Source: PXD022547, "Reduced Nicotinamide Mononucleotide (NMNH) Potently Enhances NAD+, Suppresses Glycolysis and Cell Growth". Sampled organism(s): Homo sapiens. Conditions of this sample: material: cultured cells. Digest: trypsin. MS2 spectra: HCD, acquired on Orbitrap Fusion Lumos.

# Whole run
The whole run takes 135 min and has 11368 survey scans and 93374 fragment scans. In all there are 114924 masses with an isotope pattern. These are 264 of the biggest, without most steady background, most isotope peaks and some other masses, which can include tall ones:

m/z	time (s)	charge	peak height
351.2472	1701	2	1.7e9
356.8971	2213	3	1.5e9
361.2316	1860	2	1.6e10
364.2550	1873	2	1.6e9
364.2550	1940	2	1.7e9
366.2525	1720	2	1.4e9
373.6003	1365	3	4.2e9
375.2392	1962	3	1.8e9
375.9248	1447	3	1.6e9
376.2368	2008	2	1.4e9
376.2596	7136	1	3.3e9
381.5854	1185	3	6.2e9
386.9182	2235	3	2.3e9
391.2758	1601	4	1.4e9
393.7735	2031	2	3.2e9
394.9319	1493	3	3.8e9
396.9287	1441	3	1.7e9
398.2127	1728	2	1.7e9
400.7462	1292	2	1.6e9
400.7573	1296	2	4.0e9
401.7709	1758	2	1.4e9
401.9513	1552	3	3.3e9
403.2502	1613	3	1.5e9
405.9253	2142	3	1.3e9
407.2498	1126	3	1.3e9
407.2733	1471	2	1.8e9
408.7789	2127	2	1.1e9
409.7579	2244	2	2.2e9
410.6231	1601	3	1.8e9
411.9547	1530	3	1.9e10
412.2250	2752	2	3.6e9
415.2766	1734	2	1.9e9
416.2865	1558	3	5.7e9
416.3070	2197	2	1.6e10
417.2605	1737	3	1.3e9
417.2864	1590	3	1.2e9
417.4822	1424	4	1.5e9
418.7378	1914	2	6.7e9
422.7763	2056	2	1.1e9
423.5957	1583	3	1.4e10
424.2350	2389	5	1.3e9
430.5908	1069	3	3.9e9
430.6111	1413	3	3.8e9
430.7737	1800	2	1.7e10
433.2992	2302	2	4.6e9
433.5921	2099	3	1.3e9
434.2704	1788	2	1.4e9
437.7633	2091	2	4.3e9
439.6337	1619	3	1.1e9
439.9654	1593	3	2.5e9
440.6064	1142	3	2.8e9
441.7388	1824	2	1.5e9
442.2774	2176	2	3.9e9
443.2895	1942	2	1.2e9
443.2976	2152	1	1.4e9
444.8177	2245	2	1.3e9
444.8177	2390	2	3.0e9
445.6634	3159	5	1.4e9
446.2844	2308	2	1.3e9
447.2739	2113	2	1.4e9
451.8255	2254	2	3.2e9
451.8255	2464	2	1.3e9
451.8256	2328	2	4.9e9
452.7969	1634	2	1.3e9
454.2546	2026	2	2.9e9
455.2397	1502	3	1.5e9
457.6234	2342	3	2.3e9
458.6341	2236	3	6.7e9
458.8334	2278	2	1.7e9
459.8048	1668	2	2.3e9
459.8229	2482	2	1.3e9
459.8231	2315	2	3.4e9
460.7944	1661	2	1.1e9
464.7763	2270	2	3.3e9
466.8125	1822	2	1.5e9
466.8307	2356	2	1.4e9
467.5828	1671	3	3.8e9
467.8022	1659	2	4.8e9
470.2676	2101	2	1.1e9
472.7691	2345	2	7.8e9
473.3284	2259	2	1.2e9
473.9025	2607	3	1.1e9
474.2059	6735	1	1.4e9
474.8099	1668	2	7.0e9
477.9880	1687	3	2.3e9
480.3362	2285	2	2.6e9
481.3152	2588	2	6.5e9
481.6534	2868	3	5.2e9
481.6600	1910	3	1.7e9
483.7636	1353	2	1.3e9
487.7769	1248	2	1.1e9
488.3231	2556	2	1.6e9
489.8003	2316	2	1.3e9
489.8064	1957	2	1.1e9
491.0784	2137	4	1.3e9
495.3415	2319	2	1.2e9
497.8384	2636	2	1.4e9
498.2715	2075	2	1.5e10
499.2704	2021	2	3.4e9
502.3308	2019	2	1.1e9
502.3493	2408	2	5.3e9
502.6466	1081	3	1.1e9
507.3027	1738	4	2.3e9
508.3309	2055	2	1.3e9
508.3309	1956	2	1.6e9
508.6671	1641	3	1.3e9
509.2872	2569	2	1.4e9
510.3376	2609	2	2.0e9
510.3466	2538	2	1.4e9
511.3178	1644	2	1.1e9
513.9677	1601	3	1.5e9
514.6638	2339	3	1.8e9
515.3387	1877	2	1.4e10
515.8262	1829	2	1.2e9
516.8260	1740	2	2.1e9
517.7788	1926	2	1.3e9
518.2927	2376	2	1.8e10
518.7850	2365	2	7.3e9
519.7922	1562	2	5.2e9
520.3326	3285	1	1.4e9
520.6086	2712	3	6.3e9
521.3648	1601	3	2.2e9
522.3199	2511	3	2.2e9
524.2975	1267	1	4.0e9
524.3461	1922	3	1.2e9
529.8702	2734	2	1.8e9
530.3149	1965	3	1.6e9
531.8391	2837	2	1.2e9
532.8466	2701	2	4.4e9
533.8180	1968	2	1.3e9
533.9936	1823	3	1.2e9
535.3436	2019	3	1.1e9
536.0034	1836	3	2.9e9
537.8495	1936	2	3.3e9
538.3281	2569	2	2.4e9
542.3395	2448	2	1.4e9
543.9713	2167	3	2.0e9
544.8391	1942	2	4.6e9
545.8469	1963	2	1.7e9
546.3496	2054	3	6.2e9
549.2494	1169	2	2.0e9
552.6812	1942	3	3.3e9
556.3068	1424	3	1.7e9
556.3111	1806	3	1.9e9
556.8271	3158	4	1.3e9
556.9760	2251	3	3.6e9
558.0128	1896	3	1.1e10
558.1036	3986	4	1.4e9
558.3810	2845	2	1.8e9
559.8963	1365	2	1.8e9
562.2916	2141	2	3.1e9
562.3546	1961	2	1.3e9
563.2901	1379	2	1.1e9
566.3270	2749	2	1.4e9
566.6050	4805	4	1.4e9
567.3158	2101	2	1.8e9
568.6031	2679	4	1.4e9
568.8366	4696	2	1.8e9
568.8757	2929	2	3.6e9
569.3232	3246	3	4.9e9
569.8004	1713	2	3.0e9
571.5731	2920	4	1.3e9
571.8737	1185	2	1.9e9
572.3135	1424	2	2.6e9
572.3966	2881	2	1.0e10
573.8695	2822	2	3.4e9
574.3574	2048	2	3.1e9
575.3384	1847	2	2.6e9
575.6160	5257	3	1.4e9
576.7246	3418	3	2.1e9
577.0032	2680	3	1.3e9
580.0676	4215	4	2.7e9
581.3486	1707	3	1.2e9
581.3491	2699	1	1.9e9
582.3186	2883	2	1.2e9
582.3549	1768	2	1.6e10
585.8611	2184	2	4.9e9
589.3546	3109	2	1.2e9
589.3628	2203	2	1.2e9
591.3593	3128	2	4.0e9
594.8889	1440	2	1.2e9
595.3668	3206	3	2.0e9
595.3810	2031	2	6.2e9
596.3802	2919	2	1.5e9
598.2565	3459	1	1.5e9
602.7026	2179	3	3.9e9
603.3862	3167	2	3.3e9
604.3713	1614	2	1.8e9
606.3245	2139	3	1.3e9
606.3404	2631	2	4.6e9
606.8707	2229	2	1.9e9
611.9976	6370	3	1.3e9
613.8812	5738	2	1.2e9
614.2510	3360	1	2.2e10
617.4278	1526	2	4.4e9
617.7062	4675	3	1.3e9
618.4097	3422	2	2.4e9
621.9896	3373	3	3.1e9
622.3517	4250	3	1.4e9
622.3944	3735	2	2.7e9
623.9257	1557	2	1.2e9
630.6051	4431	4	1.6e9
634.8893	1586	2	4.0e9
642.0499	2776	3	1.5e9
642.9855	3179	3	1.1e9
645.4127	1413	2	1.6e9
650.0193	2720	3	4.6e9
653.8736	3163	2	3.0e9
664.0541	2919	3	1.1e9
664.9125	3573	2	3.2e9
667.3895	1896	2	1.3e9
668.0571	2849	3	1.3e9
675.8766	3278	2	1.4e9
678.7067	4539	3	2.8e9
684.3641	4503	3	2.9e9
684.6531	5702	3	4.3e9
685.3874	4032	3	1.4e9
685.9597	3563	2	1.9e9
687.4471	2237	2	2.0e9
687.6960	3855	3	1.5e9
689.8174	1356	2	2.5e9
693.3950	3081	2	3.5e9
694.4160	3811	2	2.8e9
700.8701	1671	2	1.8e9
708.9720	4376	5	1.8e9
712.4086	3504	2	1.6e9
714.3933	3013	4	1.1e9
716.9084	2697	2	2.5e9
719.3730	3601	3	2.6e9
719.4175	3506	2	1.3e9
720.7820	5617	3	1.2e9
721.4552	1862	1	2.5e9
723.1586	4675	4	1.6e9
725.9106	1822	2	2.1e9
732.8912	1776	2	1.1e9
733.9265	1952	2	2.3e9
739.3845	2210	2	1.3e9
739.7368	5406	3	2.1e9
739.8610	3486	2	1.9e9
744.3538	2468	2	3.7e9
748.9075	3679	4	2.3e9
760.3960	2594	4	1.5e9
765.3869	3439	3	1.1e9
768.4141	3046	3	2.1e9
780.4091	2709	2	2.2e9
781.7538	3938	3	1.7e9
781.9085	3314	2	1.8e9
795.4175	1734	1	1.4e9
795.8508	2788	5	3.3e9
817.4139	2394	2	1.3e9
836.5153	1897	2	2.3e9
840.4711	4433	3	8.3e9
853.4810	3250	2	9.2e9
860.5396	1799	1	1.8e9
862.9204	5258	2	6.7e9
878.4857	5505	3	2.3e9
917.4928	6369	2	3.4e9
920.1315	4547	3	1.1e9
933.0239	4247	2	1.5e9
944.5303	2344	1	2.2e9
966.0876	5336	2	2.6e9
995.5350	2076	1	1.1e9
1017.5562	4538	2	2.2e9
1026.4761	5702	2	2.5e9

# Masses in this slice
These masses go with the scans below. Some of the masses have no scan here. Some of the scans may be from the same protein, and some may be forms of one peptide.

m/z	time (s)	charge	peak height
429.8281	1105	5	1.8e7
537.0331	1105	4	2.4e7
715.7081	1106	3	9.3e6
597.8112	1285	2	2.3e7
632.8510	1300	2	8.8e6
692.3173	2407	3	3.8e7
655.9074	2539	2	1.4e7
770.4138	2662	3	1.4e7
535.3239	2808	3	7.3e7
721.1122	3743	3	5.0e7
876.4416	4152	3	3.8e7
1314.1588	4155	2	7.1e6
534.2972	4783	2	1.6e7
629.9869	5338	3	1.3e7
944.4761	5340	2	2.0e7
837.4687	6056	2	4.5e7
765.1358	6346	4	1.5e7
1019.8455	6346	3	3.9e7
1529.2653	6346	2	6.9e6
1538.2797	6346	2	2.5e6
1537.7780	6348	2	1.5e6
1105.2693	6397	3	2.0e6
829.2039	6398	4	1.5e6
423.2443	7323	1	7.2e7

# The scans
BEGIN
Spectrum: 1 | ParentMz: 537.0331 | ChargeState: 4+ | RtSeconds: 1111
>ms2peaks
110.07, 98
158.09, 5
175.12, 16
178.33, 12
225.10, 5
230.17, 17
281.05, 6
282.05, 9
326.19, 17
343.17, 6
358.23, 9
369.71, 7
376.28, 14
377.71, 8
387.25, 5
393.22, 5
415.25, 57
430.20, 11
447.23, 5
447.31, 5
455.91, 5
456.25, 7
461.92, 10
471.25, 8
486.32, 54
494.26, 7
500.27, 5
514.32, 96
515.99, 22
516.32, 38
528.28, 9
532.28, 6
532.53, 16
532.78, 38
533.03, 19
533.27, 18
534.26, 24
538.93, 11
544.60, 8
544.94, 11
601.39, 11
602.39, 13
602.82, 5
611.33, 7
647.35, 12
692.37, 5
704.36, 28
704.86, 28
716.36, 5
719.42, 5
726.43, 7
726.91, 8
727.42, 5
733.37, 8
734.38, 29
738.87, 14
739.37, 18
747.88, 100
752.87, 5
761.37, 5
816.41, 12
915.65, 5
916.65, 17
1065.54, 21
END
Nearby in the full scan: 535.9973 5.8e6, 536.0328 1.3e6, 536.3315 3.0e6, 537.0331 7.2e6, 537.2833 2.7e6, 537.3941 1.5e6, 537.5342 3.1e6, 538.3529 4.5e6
Proposed peptide: [+229.1629]-GAGVHSGERPPHSLSSNAR, confident, 99%
Ions assigned: 747.88 y14++, 110.07 H immonium, 514.32 b4+, 415.25 b3+, 486.32 a4+, 532.78 precursor-NH3++++, 734.38 y7+, 704.36 y13++, 704.86 y13++ M+1, 534.26 y5+, 1065.54 y10+, 533.03 precursor-NH3++++ M+1, 739.37 y14-NH3++, 533.27 y10++, 230.17 cleaved tag, 326.19 b5++, 532.53 precursor-H2O++++, 175.12 y1+, 738.87 y14-H2O++, 647.35 y6+, 816.41 y15++, 430.20 y4-NH3+, 544.94 y15+++ M+1, 358.23 b2+, 544.60 y15+++, 471.25 b12+++, 369.71 b6++, 611.33 y11++, 532.28 b9-NH3++, 343.17 y3-NH3+, 225.10 internal HS, 447.23 y4+, 393.22 b10+++, 602.82 y11-NH3++, 387.25 a3+, 158.09 y1-NH3+

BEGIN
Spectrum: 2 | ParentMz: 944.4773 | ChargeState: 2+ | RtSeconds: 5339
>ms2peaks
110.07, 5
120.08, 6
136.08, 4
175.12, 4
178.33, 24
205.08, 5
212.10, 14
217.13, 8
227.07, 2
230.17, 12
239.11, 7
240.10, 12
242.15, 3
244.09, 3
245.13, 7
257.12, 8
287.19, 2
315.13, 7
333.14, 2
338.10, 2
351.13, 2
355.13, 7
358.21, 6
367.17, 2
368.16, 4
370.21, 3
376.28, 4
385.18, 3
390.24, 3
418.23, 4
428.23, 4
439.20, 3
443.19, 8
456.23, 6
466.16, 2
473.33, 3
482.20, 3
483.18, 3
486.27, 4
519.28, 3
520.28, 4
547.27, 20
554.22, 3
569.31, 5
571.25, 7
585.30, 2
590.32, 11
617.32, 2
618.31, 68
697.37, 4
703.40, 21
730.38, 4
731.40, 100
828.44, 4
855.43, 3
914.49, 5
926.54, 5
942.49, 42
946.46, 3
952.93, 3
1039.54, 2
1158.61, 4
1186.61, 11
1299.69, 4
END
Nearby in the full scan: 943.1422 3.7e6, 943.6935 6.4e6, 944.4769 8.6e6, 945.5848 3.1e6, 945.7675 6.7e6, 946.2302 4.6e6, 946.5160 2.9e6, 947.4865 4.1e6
Proposed peptide: [+229.1629]-GMEAIPNPFIQQQDA, confident, 99%
Ions assigned: 731.40 b5+, 618.31 b4+, 942.49 b7+, 703.40 a5+, 547.27 b3+, 212.10 internal PN, 230.17 cleaved tag, 590.32 a4+, 1186.61 b9+, 217.13 internal PF-CO, 443.19 y4-H2O+, 257.12 internal QQ, 245.13 internal PF, 571.25 y5-H2O+, 315.13 y3-H2O+, 456.23 internal PNPF, 358.21 internal PFI, 120.08 F immonium, 914.49 a7+, 569.31 internal PNPFI, 205.08 y2+, 1158.61 a9+, 486.27 internal PFIQ, 418.23 b2+, 1299.69 b10+, 697.37 internal PNPFIQ, 828.44 b6+, 946.46 y8+, 244.09 internal QD, 242.15 internal IQ, 519.28 a3+, 370.21 internal IQQ, 390.24 a2+, 385.18 internal QQQ, 287.19 b1+, 333.14 y3+, 1039.54 b8+

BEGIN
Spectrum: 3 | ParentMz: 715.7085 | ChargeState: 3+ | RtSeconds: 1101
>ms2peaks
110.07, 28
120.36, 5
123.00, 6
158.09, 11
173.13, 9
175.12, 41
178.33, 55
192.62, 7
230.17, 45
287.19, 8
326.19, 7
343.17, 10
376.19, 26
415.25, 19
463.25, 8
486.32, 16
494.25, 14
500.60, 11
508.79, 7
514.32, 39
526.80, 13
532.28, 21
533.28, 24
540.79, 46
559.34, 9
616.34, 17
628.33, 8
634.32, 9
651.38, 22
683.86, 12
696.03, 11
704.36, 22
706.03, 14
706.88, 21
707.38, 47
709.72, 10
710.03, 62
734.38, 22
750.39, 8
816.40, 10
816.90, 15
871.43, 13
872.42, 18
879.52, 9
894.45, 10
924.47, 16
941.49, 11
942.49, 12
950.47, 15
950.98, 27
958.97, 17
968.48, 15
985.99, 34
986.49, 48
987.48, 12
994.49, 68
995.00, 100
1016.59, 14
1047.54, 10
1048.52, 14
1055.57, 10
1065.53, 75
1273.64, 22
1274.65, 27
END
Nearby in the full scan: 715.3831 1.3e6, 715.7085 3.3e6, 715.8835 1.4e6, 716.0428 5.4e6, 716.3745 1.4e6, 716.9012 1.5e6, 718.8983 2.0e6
Same neutral mass as scan 1, in a different charge state and at about the same time. The peaks in common include that scan's b4+, b5++, y1+, y7+, y10+, y10++, y13++ and y15++.
Proposed peptide: [+229.1629]-GAGVHSGERPPHSLSSNAR, confident, 99%
Ions assigned: 1065.53 y10+, 710.03 precursor-NH3+++, 540.79 b9++, 230.17 cleaved tag, 175.12 y1+, 514.32 b4+, 110.07 H immonium, 533.28 y10++, 704.36 y13++, 651.38 b5+, 734.38 y7+, 532.28 b9-NH3++, 415.25 b3+, 924.47 b8+, 968.48 y9+, 816.90 y15++ M+1, 1048.52 y10-NH3+, 871.43 y8+, 158.09 y1-NH3+, 816.40 y15++, 343.17 y3-NH3+, 894.45 y17++, 287.19 b1+, 326.19 b5++

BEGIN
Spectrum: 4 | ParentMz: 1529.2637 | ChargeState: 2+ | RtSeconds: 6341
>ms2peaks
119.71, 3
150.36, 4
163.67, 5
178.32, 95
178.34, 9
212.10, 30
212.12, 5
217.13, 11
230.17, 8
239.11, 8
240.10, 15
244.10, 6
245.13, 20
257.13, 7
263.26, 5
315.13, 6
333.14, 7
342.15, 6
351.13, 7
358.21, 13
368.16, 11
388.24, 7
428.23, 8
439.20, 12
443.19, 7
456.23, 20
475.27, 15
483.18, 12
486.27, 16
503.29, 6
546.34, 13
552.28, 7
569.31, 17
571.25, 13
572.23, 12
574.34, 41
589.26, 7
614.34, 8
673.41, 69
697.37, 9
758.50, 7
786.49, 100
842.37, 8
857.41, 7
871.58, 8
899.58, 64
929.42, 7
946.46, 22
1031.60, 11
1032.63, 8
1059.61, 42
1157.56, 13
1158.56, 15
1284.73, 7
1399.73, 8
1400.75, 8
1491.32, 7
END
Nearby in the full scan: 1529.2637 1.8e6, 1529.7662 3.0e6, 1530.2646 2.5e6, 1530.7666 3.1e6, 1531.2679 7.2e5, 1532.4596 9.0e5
Proposed peptide: [+229.1629]-GTSVVLIC[+57.0215]PQDGMEAIPNPFIQQQDA, confident, 99%
Ions assigned: 786.49 b6+, 673.41 b5+, 899.58 b7+, 1059.61 b8+, 574.34 b4+, 212.10 internal PN, 946.46 y8+, 245.13 internal PF, 456.23 internal PNPF, 569.31 internal PNPFI, 486.27 internal VLIC[+57.0215], 475.27 b3+, 1158.56 y10+ M+1, 546.34 a4+, 1157.56 y10+, 358.21 internal PFI, 571.25 y5-H2O+, 572.23 y5-NH3+, 1031.60 a8+, 217.13 internal PF-CO, 697.37 internal PNPFIQ, 230.17 cleaved tag, 1400.75 b11+ M+1, 1399.73 b11+, 871.58 a7+, 443.19 y4-H2O+, 333.14 y3+, 758.50 a6+, 388.24 b2+, 589.26 y5+, 1284.73 b10+, 257.13 internal QQ, 315.13 y3-H2O+

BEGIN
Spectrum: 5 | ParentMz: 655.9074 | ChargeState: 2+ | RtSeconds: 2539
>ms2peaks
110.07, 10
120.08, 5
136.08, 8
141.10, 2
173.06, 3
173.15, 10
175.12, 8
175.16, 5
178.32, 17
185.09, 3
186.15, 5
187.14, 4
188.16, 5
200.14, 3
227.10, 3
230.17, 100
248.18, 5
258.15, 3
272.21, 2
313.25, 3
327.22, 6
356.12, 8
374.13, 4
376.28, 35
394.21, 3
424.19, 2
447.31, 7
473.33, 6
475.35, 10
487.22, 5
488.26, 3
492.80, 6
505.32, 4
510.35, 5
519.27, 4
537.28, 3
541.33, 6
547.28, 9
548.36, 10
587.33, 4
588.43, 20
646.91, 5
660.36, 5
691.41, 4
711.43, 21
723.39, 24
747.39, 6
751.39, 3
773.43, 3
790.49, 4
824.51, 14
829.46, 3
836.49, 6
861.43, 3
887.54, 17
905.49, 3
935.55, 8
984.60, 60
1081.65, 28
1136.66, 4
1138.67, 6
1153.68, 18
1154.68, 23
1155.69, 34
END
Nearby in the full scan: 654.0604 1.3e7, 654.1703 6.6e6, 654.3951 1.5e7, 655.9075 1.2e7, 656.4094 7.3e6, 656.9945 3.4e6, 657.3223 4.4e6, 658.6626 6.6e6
Proposed peptide: [+229.1629]-PPPSDIVK[+229.1629], confident, 99%
Ions assigned: 230.17 cleaved tag, 984.60 y7+, 376.28 y1+, 723.39 b5+, 588.43 y3+, 887.54 y6+, 475.35 y2+, 935.55 b7+, 492.80 y7++, 836.49 b6+, 327.22 b1+, 646.91 precursor-H2O++, 790.49 y5+

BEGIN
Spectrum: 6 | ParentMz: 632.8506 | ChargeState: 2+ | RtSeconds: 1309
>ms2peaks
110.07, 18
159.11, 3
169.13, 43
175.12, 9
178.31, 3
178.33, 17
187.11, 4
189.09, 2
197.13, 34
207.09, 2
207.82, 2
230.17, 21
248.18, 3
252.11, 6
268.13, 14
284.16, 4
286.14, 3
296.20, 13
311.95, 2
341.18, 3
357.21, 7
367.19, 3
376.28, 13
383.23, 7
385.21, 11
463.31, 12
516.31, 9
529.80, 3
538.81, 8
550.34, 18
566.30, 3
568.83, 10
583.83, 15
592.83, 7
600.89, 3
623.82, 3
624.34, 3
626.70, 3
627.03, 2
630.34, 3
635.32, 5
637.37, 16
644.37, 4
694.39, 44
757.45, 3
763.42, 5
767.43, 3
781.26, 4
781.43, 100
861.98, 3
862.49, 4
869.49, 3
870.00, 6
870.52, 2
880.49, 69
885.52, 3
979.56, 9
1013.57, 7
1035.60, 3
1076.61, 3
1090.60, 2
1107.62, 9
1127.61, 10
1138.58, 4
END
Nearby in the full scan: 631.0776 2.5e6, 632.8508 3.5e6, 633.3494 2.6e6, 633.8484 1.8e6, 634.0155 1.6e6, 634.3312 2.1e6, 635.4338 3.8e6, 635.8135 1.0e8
Proposed peptide: TSPVVSGSSSK[+229.1629], confident, 99%
Ions assigned: 781.43 y6+, 880.49 y7+, 694.39 y5+, 169.13 internal PV-CO, 197.13 internal PV, 230.17 cleaved tag, 550.34 y3+, 637.37 y4+, 268.13 b3-H2O+, 376.28 y1+, 296.20 internal PVV, 463.31 y2+, 385.21 b4+, 979.56 y8+, 538.81 y9++, 383.23 internal SPVV, 357.21 a4+, 763.42 y6-H2O+, 284.16 internal SPV, 187.11 internal VS, 862.49 y7-H2O+, 529.80 y9-H2O++, 624.34 precursor-NH3++, 159.11 internal VS-CO, 1076.61 y9+, 286.14 b3+, 189.09 b2+

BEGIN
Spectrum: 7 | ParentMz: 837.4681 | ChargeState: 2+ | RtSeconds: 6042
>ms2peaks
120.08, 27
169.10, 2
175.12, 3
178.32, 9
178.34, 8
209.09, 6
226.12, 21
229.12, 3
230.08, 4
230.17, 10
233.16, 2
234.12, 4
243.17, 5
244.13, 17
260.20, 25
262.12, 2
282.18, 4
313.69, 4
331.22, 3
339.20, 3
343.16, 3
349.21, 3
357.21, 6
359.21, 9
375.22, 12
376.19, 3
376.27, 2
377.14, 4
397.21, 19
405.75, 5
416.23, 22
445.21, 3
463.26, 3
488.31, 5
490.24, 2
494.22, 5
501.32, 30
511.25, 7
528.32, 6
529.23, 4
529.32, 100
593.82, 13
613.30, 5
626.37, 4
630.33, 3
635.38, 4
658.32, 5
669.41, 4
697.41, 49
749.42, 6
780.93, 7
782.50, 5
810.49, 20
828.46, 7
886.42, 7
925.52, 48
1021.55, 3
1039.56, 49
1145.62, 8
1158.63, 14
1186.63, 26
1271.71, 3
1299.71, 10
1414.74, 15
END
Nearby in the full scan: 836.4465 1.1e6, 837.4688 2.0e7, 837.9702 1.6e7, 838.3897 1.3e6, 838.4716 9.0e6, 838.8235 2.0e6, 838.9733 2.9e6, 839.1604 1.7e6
Proposed peptide: none found

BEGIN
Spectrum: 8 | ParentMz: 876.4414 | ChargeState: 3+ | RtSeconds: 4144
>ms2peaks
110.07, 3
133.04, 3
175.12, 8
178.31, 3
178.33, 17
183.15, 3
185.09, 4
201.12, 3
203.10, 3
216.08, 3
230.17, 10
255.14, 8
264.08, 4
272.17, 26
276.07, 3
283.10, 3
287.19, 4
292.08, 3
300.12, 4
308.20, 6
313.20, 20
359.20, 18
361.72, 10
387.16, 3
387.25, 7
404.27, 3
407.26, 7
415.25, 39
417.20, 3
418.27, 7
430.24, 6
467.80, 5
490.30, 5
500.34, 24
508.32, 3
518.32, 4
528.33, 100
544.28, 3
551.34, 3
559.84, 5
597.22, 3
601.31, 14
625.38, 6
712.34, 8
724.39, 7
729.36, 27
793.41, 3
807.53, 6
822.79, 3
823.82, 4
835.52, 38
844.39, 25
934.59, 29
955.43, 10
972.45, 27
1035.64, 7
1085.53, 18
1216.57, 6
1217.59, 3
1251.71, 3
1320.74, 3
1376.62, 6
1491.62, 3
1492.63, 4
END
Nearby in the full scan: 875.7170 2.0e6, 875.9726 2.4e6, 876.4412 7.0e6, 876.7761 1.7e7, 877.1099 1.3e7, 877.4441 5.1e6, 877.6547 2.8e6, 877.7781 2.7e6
Proposed peptide: [+229.1629]-GQIPPLVTTDC[+57.0215]MIQDQGNASPR, confident, 99%
Ions assigned: 528.33 b3+, 415.25 b2+, 835.52 b6+, 934.59 b7+, 729.36 y7+, 972.45 y9+, 272.17 y2+, 844.39 y8+, 500.34 a3+, 1085.53 y10+, 359.20 y3+, 601.31 y6+, 230.17 cleaved tag, 955.43 y9-NH3+, 175.12 y1+, 712.34 y7-NH3+, 255.14 y2-NH3+, 407.26 internal PPLV, 1035.64 b8+, 387.25 a2+, 1216.57 y11+, 625.38 b4+, 308.20 internal IPP, 430.24 y4+, 807.53 a6+, 185.09 internal SP, 1492.63 y13+ M+1, 287.19 b1+, 133.04 C(cam) immonium, 1251.71 b10+, 508.32 internal PPLVT, 1491.62 y13+, 544.28 y5+, 203.10 internal TT, 201.12 internal VT, 276.07 internal DC[+57.0215], 417.20 internal VTTD

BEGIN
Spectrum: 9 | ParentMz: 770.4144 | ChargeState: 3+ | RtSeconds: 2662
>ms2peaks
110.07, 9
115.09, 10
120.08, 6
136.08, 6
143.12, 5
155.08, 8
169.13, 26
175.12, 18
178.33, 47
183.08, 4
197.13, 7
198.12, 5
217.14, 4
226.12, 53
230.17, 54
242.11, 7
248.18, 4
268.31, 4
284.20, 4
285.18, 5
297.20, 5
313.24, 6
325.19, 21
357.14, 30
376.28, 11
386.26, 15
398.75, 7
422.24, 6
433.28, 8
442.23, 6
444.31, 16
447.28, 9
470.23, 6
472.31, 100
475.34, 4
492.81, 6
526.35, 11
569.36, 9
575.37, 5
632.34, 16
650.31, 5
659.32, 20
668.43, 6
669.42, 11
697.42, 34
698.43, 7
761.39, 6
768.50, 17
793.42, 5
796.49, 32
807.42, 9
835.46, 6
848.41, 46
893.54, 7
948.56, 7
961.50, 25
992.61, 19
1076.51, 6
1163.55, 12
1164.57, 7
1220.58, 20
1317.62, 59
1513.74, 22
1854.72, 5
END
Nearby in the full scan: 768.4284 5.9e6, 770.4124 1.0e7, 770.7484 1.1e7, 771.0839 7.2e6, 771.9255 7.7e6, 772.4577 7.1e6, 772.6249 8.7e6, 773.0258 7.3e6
Proposed peptide: NK[+229.1629]PQVPVPGSDISETQVER, confident, 99%
Ions assigned: 472.31 b2+, 1317.62 y12+, 230.17 cleaved tag, 226.12 internal PQ, 848.41 y7+, 697.42 b4+, 796.49 b5+, 357.14 internal PGSD, 169.13 internal VP-CO, 961.50 y8+, 1513.74 y14+, 325.19 internal PQV, 659.32 y12++, 1220.58 y11+, 992.61 b7+, 175.12 y1+, 768.50 a5+, 444.31 a2+, 632.34 y5+, 1163.55 y10+, 669.42 a4+, 447.28 b6++, 569.36 b3+, 155.08 internal PG, 398.75 b5++, 242.11 internal PGS, 197.13 internal VP, 893.54 b6+, 470.23 internal PGSDI, 1076.51 y9+, 422.24 internal PQVP, 650.31 y12-H2O++, 198.12 internal PQ-CO, 285.18 b3++

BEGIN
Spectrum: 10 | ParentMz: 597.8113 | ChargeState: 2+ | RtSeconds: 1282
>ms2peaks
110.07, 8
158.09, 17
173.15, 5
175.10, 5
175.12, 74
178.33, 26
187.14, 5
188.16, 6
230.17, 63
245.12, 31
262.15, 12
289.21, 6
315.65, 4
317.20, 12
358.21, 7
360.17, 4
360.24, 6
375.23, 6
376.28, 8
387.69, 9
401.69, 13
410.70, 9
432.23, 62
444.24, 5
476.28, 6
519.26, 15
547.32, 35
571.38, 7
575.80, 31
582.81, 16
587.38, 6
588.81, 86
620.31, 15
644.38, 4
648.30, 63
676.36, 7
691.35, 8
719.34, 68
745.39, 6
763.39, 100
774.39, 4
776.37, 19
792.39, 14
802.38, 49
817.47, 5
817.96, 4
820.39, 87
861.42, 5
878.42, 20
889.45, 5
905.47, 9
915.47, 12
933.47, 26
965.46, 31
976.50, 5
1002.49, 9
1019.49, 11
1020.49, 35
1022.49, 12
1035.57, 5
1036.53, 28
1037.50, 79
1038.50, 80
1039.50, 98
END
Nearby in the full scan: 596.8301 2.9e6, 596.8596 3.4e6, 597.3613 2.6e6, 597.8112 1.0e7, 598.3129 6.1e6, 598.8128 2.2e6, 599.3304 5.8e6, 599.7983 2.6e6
Proposed peptide: [+229.1629]-SDSEATISR, confident, 99%
Ions assigned: 763.39 y7+, 820.39 b6+, 588.81 precursor-H2O++, 175.12 y1+, 719.34 b5+, 648.30 b4+, 230.17 cleaved tag, 432.23 b2+, 802.38 b6-H2O+, 547.32 y5+, 245.12 y2-NH3+, 933.47 b7+, 878.42 y8+, 158.09 y1-NH3+, 620.31 a4+, 519.26 b3+, 792.39 a6+, 262.15 y2+, 915.47 b7-H2O+, 317.20 b1+, 1002.49 b8-H2O+, 905.47 a7+, 358.21 y3-NH3+, 676.36 y6+, 476.28 y4+, 289.21 a1+, 745.39 y7-H2O+, 375.23 y3+

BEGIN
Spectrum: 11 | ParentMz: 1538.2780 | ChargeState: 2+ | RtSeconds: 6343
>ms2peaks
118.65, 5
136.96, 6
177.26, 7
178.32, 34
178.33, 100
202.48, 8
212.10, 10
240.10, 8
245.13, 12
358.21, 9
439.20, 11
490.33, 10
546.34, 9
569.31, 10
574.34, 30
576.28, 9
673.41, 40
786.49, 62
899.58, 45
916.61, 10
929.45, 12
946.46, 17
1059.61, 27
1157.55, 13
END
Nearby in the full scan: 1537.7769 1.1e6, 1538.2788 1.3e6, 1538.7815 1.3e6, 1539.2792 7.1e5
Proposed peptide: [+229.1629]-GTSVVLIC[+57.0215]PQDGM[+15.9949]EAIPNPFIQQQDA via the M+2 peak, fairly confident, 85%
Ions assigned: 786.49 b6+, 899.58 b7+, 673.41 b5+, 574.34 b4+, 1059.61 b8+, 946.46 y8+, 245.13 internal PF, 569.31 internal PNPFI, 212.10 internal PN, 358.21 internal PFI, 546.34 a4+

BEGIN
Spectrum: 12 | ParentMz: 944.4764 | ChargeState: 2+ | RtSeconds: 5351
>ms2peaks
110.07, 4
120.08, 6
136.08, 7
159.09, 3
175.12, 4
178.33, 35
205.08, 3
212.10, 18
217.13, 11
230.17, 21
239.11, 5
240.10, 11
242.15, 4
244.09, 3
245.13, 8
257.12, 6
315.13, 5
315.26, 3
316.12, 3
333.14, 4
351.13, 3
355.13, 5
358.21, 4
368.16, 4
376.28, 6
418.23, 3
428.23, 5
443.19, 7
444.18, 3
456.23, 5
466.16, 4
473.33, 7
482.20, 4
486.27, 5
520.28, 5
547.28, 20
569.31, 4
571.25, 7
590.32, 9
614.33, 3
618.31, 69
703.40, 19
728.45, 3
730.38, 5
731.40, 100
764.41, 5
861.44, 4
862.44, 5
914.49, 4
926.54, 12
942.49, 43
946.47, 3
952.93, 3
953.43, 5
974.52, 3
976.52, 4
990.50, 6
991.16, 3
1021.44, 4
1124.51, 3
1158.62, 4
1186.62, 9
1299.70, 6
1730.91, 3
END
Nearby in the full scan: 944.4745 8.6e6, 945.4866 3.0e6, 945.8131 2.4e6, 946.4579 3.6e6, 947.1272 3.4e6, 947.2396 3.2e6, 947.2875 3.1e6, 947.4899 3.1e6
The same precursor as scan 2 and at about the same time. Shared peaks include that scan's b3+, b4+, b5+, b7+, b9+, b10+, y2+ and y3+.
Proposed peptide: [+229.1629]-GMEAIPNPFIQQQDA, confident, 99%
Ions assigned: 731.40 b5+, 618.31 b4+, 942.49 b7+, 230.17 cleaved tag, 547.28 b3+, 703.40 a5+, 212.10 internal PN, 217.13 internal PF-CO, 590.32 a4+, 1186.62 b9+, 245.13 internal PF, 443.19 y4-H2O+, 571.25 y5-H2O+, 120.08 F immonium, 1299.70 b10+, 257.12 internal QQ, 315.13 y3-H2O+, 456.23 internal PNPF, 486.27 internal PFIQ, 358.21 internal PFI, 333.14 y3+, 914.49 a7+, 1158.62 a9+, 569.31 internal PNPFI, 242.15 internal IQ, 205.08 y2+, 418.23 b2+, 444.18 y4-NH3+, 316.12 y3-NH3+, 244.09 internal QD, 614.33 internal PFIQQ

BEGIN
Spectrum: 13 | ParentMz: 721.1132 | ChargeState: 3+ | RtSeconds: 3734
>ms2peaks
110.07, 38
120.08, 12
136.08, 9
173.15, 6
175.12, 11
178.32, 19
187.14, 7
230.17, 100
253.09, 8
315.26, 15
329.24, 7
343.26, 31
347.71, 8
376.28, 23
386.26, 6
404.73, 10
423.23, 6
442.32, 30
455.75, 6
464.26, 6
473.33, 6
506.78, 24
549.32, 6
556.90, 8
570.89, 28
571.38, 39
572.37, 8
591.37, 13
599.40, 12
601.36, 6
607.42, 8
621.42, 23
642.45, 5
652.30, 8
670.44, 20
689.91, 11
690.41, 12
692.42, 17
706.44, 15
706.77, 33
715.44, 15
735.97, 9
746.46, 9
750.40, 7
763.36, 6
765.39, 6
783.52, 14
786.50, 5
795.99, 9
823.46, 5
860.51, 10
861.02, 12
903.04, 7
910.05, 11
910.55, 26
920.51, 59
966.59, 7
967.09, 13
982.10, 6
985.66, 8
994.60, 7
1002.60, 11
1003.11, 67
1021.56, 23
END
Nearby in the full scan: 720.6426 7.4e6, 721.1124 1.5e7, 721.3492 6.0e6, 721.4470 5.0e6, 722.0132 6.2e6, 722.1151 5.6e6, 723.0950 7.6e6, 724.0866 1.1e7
Proposed peptide: [+229.1629]-LVEVIK[+229.1629]TPMTSQK[+229.1629], confident, 99%
Ions assigned: 230.17 cleaved tag, 920.51 y6+, 343.26 b1+, 442.32 b2+, 570.89 b6++, 376.28 y1+, 621.42 b7++, 1021.56 y7+, 670.44 b4+, 692.42 y4+, 315.26 a1+, 715.44 precursor-NH3+++, 783.52 b5+, 591.37 y3+, 861.02 y11++ M+1, 690.41 y8++ M+1, 910.05 y12++, 689.91 y8++, 860.51 y11++, 795.99 y10++, 746.46 y9++, 823.46 y5+

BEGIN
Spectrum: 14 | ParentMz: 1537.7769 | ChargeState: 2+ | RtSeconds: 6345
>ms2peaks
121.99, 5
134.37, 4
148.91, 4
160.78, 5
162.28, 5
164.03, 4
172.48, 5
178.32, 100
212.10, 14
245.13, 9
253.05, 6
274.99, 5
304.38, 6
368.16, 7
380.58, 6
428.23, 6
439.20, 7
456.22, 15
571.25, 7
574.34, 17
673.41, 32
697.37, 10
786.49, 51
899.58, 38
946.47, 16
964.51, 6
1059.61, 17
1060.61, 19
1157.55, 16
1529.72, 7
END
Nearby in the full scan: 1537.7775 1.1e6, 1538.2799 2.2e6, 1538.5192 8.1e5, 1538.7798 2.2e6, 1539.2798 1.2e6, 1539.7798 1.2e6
Proposed peptide: [+229.1629]-GTSVVLIC[+57.0215]PQDGM[+15.9949]EAIPNPFIQQQDA via the M+1 peak, fairly confident, 85%
Ions assigned: 786.49 b6+, 899.58 b7+, 673.41 b5+, 1060.61 b8+ M+1, 574.34 b4+, 1059.61 b8+, 946.47 y8+, 1157.55 y10+, 456.22 internal PNPF, 212.10 internal PN, 697.37 internal PNPFIQ, 245.13 internal PF, 571.25 y5-H2O+

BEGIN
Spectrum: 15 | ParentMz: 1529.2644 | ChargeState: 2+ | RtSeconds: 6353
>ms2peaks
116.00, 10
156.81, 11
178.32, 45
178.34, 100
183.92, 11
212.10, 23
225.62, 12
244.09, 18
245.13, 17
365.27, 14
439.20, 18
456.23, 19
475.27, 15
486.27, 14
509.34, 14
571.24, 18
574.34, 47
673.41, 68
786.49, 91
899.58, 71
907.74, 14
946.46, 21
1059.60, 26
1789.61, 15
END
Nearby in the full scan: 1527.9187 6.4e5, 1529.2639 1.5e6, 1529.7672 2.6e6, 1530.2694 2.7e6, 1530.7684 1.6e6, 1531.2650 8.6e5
Same precursor as scan 4 and at about the same time. The peaks in common include scan 4's b3+, b4+, b5+, b6+, b7+, b8+ and y8+.
Proposed peptide: [+229.1629]-GTSVVLIC[+57.0215]PQDGMEAIPNPFIQQQDA, fairly confident, 90%
Ions assigned: 786.49 b6+, 899.58 b7+, 673.41 b5+, 574.34 b4+, 1059.60 b8+, 212.10 internal PN, 946.46 y8+, 456.23 internal PNPF, 571.24 y5-H2O+, 244.09 internal QD, 245.13 internal PF, 475.27 b3+, 486.27 internal PFIQ

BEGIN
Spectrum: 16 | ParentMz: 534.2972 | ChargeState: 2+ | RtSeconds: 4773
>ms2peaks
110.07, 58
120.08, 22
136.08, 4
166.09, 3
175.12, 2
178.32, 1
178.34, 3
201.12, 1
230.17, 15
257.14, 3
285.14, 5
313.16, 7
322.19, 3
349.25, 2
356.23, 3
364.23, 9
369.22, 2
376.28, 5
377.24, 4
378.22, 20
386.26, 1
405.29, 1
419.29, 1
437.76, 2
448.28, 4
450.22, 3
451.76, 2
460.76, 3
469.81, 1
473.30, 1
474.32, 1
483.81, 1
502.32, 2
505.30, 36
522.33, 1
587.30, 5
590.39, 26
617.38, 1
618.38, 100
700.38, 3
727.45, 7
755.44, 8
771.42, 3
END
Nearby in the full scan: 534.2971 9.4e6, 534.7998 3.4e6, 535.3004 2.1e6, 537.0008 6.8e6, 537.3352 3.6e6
Proposed peptide: [+229.1629]-FAGLHFF, confident, 98%
Ions assigned: 618.38 b4+, 110.07 H immonium, 505.30 b3+, 590.39 a4+, 120.08 F immonium, 378.22 b5++, 230.17 cleaved tag, 755.44 b5+, 727.45 a5+, 313.16 y2+, 285.14 internal HF, 448.28 b2+, 377.24 b1+, 257.14 internal HF-CO, 166.09 y1+, 450.22 y3+, 451.76 b6++, 349.25 a1+, 369.22 b5-H2O++

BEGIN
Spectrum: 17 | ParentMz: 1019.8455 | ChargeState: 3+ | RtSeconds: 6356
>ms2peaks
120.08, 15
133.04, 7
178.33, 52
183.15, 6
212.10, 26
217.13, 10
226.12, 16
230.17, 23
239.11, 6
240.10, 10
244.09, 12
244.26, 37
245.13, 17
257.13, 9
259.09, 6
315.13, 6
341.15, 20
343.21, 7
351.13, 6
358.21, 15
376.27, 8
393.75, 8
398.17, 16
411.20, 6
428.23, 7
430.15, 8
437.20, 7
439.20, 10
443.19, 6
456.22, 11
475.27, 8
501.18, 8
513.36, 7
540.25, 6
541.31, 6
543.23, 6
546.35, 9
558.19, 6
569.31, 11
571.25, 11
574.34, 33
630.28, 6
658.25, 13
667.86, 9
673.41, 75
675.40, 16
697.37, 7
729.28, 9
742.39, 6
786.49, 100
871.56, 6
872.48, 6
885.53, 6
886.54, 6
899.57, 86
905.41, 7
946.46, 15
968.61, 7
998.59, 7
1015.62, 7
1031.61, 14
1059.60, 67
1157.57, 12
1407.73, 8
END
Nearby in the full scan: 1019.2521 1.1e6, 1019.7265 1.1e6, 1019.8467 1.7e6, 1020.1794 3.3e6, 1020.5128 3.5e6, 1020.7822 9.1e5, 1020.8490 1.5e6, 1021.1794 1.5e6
The same neutral mass as scan 15, in a different charge state and at about the same time. The peaks in common include that scan's b3+, b4+, b5+, b6+, b7+, b8+ and y8+.
Proposed peptide: [+229.1629]-GTSVVLIC[+57.0215]PQDGMEAIPNPFIQQQDA, fairly confident, 90%
Ions assigned: 786.49 b6+, 899.57 b7+, 673.41 b5+, 1059.60 b8+, 574.34 b4+, 212.10 internal PN, 230.17 cleaved tag, 341.15 internal PQD, 245.13 internal PF, 398.17 internal PQDG, 226.12 internal PQ, 358.21 internal PFI, 120.08 F immonium, 946.46 y8+, 1031.61 a8+, 658.25 internal PQDGME, 244.09 internal QD, 456.22 internal PNPF, 569.31 internal PNPFI, 217.13 internal PF-CO, 257.13 internal QQ, 546.35 a4+, 475.27 b3+, 697.37 internal PNPFIQ, 133.04 C(cam) immonium, 315.13 y3-H2O+, 742.39 internal PFIQQQ, 443.19 y4-H2O+

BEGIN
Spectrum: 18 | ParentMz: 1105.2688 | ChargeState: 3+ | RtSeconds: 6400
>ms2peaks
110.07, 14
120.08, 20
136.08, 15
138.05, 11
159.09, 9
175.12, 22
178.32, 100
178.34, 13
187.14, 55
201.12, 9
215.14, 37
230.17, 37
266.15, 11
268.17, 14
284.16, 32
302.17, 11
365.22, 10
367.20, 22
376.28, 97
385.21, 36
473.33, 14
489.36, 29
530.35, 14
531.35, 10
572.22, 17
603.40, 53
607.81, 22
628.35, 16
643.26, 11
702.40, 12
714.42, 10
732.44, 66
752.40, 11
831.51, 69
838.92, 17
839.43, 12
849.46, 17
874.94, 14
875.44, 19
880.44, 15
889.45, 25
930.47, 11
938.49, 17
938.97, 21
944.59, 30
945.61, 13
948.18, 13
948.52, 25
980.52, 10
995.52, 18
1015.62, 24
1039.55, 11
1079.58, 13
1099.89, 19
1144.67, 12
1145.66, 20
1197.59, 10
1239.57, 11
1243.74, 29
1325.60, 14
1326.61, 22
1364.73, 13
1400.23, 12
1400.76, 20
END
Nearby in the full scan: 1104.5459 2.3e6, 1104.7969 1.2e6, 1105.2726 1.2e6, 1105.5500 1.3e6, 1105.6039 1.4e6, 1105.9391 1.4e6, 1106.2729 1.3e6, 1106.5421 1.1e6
Proposed peptide: TLSTIATSTDAASVVHSTDLVVEAIVENLK[+229.1629], fairly confident, 90%
Ions assigned: 376.28 y1+, 831.51 y5+, 732.44 y4+, 187.14 a2+, 603.40 y3+, 230.17 cleaved tag, 215.14 b2+, 385.21 b4-H2O+, 284.16 b3-H2O+, 944.59 y6+, 489.36 y2+, 1243.74 y9+, 110.07 H immonium, 1144.67 y8+, 302.17 b3+, 201.12 internal LS

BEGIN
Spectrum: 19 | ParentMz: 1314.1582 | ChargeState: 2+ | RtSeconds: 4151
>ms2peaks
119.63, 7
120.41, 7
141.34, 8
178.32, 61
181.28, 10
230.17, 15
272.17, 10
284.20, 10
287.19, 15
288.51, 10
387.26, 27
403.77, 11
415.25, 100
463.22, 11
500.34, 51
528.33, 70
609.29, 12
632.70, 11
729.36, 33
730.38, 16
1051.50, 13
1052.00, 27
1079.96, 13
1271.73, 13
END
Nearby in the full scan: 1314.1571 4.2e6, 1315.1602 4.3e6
The same neutral mass as scan 8, in a different charge state and at about the same time. Recurring here: that scan's b1+, b2+, b3+, y2+ and y7+.
Proposed peptide: [+229.1629]-GQIPPLVTTDC[+57.0215]MIQDQGNASPR, tentative, 60%
Ions assigned: 415.25 b2+, 528.33 b3+, 500.34 a3+, 729.36 y7+, 387.26 a2+, 230.17 cleaved tag, 287.19 b1+, 272.17 y2+

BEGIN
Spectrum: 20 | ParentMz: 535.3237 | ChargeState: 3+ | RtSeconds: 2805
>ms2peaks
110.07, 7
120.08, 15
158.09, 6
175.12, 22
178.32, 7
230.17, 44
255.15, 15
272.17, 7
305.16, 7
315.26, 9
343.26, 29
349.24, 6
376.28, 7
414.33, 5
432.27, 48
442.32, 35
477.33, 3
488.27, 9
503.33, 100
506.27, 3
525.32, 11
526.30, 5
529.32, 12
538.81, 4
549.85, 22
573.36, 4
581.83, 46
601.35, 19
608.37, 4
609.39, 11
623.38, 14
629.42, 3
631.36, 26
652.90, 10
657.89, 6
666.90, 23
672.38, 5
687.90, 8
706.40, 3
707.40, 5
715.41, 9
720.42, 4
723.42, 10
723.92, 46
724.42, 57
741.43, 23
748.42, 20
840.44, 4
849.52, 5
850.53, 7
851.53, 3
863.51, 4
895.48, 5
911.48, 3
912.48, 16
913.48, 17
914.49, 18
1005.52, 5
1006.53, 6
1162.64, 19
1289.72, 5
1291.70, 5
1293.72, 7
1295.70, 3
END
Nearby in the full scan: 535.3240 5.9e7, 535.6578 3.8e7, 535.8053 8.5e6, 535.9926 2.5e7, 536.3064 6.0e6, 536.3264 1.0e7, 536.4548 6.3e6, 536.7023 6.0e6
Proposed peptide: [+229.1629]-LVPSDK[+229.1629]FSPR, confident, 99%
Ions assigned: 432.27 y5++, 581.83 y8++, 230.17 cleaved tag, 442.32 b2+, 343.26 b1+, 631.36 y9++, 666.90 b8++, 741.43 b5+, 175.12 y1+, 549.85 b6++, 1162.64 y8+, 255.15 y2-NH3+, 120.08 F immonium, 623.38 b7++, 529.32 precursor-H2O+++, 723.42 b5-H2O+, 315.26 a1+, 272.17 y2+, 657.89 b8-H2O++, 158.09 y1-NH3+, 414.33 a2+, 506.27 y4+
Further peaks fit a co-eluting peptide: [+229.1629]-GNSLFFR, 2+, precursor 535.30. Ions: 488.27 b3+, 601.35 b4+, 748.42 b5+, 895.48 b6+

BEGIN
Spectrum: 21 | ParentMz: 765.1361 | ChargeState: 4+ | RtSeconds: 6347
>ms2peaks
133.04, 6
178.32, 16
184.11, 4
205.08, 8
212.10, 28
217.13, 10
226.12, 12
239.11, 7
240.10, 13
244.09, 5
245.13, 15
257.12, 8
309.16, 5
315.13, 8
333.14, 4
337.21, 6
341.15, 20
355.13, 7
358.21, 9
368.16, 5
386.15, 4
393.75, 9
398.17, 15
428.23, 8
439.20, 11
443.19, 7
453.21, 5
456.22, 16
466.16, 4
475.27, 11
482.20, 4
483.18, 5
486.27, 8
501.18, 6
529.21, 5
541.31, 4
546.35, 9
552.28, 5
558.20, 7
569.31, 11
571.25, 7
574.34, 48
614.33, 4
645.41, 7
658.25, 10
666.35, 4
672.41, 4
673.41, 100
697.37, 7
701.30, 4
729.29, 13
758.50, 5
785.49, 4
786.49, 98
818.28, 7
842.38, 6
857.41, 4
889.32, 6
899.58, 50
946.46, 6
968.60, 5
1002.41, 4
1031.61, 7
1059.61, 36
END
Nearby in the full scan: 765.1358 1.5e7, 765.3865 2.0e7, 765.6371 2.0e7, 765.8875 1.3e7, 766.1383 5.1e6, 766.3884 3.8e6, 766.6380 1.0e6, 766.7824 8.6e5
The same neutral mass as scan 17, in a different charge state and at about the same time. Shared peaks include scan 17's b3+, b4+, b5+, b6+, b7+, b8+ and y8+.
Proposed peptide: [+229.1629]-GTSVVLIC[+57.0215]PQDGMEAIPNPFIQQQDA, fairly confident, 90%
Ions assigned: 673.41 b5+, 786.49 b6+, 899.58 b7+, 574.34 b4+, 1059.61 b8+, 212.10 internal PN, 341.15 internal PQD, 456.22 internal PNPF, 245.13 internal PF, 398.17 internal PQDG, 226.12 internal PQ, 569.31 internal PNPFI, 475.27 b3+, 217.13 internal PF-CO, 658.25 internal PQDGME, 358.21 internal PFI, 546.35 a4+, 486.27 internal VLIC[+57.0215], 315.13 y3-H2O+, 205.08 y2+, 257.12 internal QQ, 571.25 y5-H2O+, 697.37 internal PNPFIQ, 443.19 y4-H2O+, 645.41 a5+, 1031.61 a8+, 133.04 C(cam) immonium, 501.18 internal C[+57.0215]PQD, 946.46 y8+, 244.09 internal QD, 309.16 internal PNP, 758.50 a6+, 529.21 internal PQDGM, 614.33 internal PFIQQ, 184.11 internal PN-CO, 333.14 y3+, 386.15 internal C[+57.0215]PQ

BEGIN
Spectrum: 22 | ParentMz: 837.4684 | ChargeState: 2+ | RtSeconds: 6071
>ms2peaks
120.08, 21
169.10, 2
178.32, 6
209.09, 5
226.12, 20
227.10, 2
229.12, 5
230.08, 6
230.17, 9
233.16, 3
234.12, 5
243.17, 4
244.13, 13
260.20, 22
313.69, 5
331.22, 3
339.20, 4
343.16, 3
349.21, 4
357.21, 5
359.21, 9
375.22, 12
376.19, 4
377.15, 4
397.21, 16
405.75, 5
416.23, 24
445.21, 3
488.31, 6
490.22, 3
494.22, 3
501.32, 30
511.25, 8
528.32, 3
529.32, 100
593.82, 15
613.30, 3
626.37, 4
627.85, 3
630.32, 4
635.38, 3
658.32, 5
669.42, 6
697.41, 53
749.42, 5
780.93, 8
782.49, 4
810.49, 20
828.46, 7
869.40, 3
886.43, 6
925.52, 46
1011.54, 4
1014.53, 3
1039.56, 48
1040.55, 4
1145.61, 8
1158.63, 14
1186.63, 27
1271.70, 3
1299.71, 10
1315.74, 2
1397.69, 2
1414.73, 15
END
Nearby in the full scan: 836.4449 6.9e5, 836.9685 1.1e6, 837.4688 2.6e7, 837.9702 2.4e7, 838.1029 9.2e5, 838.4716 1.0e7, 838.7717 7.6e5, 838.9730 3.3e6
Proposed peptide: no reliable match

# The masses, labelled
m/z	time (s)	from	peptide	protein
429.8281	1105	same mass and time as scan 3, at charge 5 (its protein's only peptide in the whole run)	[+229.1629]-GAGVHSGERPPHSLSSNAR	NAA30 (rests on one peptide)
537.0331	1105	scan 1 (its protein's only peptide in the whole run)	[+229.1629]-GAGVHSGERPPHSLSSNAR	NAA30 (rests on one peptide)
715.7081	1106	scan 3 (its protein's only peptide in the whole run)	[+229.1629]-GAGVHSGERPPHSLSSNAR	NAA30 (rests on one peptide)
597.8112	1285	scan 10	[+229.1629]-SDSEATISR	CEP170
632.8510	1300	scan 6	TSPVVSGSSSK[+229.1629]	CEP170
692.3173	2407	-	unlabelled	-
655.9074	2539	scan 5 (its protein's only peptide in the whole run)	[+229.1629]-PPPSDIVK[+229.1629]	ELMO2 (rests on one peptide)
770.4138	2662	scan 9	NK[+229.1629]PQVPVPGSDISETQVER	PINX1
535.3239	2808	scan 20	[+229.1629]-LVPSDK[+229.1629]FSPR	CEP170
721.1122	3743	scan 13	[+229.1629]-LVEVIK[+229.1629]TPMTSQK[+229.1629]	HADH
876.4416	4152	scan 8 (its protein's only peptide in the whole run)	[+229.1629]-GQIPPLVTTDC[+57.0215]MIQDQGNASPR	SEC24D (rests on one peptide)
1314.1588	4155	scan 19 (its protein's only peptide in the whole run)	[+229.1629]-GQIPPLVTTDC[+57.0215]MIQDQGNASPR (uncertain)	SEC24D, if the peptide is right (rests on one peptide)
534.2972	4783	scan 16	[+229.1629]-FAGLHFF	HADH
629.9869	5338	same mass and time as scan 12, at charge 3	[+229.1629]-GMEAIPNPFIQQQDA	LSM7
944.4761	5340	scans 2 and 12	[+229.1629]-GMEAIPNPFIQQQDA	LSM7
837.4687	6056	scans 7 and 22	unlabelled	-
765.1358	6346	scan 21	[+229.1629]-GTSVVLIC[+57.0215]PQDGMEAIPNPFIQQQDA	LSM7
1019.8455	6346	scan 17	[+229.1629]-GTSVVLIC[+57.0215]PQDGMEAIPNPFIQQQDA	LSM7
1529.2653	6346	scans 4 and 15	[+229.1629]-GTSVVLIC[+57.0215]PQDGMEAIPNPFIQQQDA	LSM7
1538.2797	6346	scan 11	[+229.1629]-GTSVVLIC[+57.0215]PQDGM[+15.9949]EAIPNPFIQQQDA via the M+2 peak	LSM7
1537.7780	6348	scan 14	[+229.1629]-GTSVVLIC[+57.0215]PQDGM[+15.9949]EAIPNPFIQQQDA via the M+1 peak	LSM7
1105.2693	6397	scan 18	TLSTIATSTDAASVVHSTDLVVEAIVENLK[+229.1629]	HADH
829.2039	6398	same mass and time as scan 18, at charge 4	TLSTIATSTDAASVVHSTDLVVEAIVENLK[+229.1629]	HADH
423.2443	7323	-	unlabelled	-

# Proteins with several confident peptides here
- Scans 2, 4, 11, 12, 14, 15, 17 and 21: 2 peptides of U6 snRNA-associated Sm-like protein LSm7 (LSM7, Q9UK45). These scans cover residues 78-103 of its 103 residues.
- Scans 6, 10 and 20: 3 peptides of Centrosomal protein of 170 kDa (CEP170, Q5SW79). These scans cover residues 1078-1088, 1165-1173 and 1191-1200 of its 1584 residues.
- Scans 13, 16 and 18: 3 peptides of Hydroxyacyl-coenzyme A dehydrogenase, mitochondrial (HADH, Q16836). These scans cover residues 96-125, 166-172 and 180-192 of its 314 residues.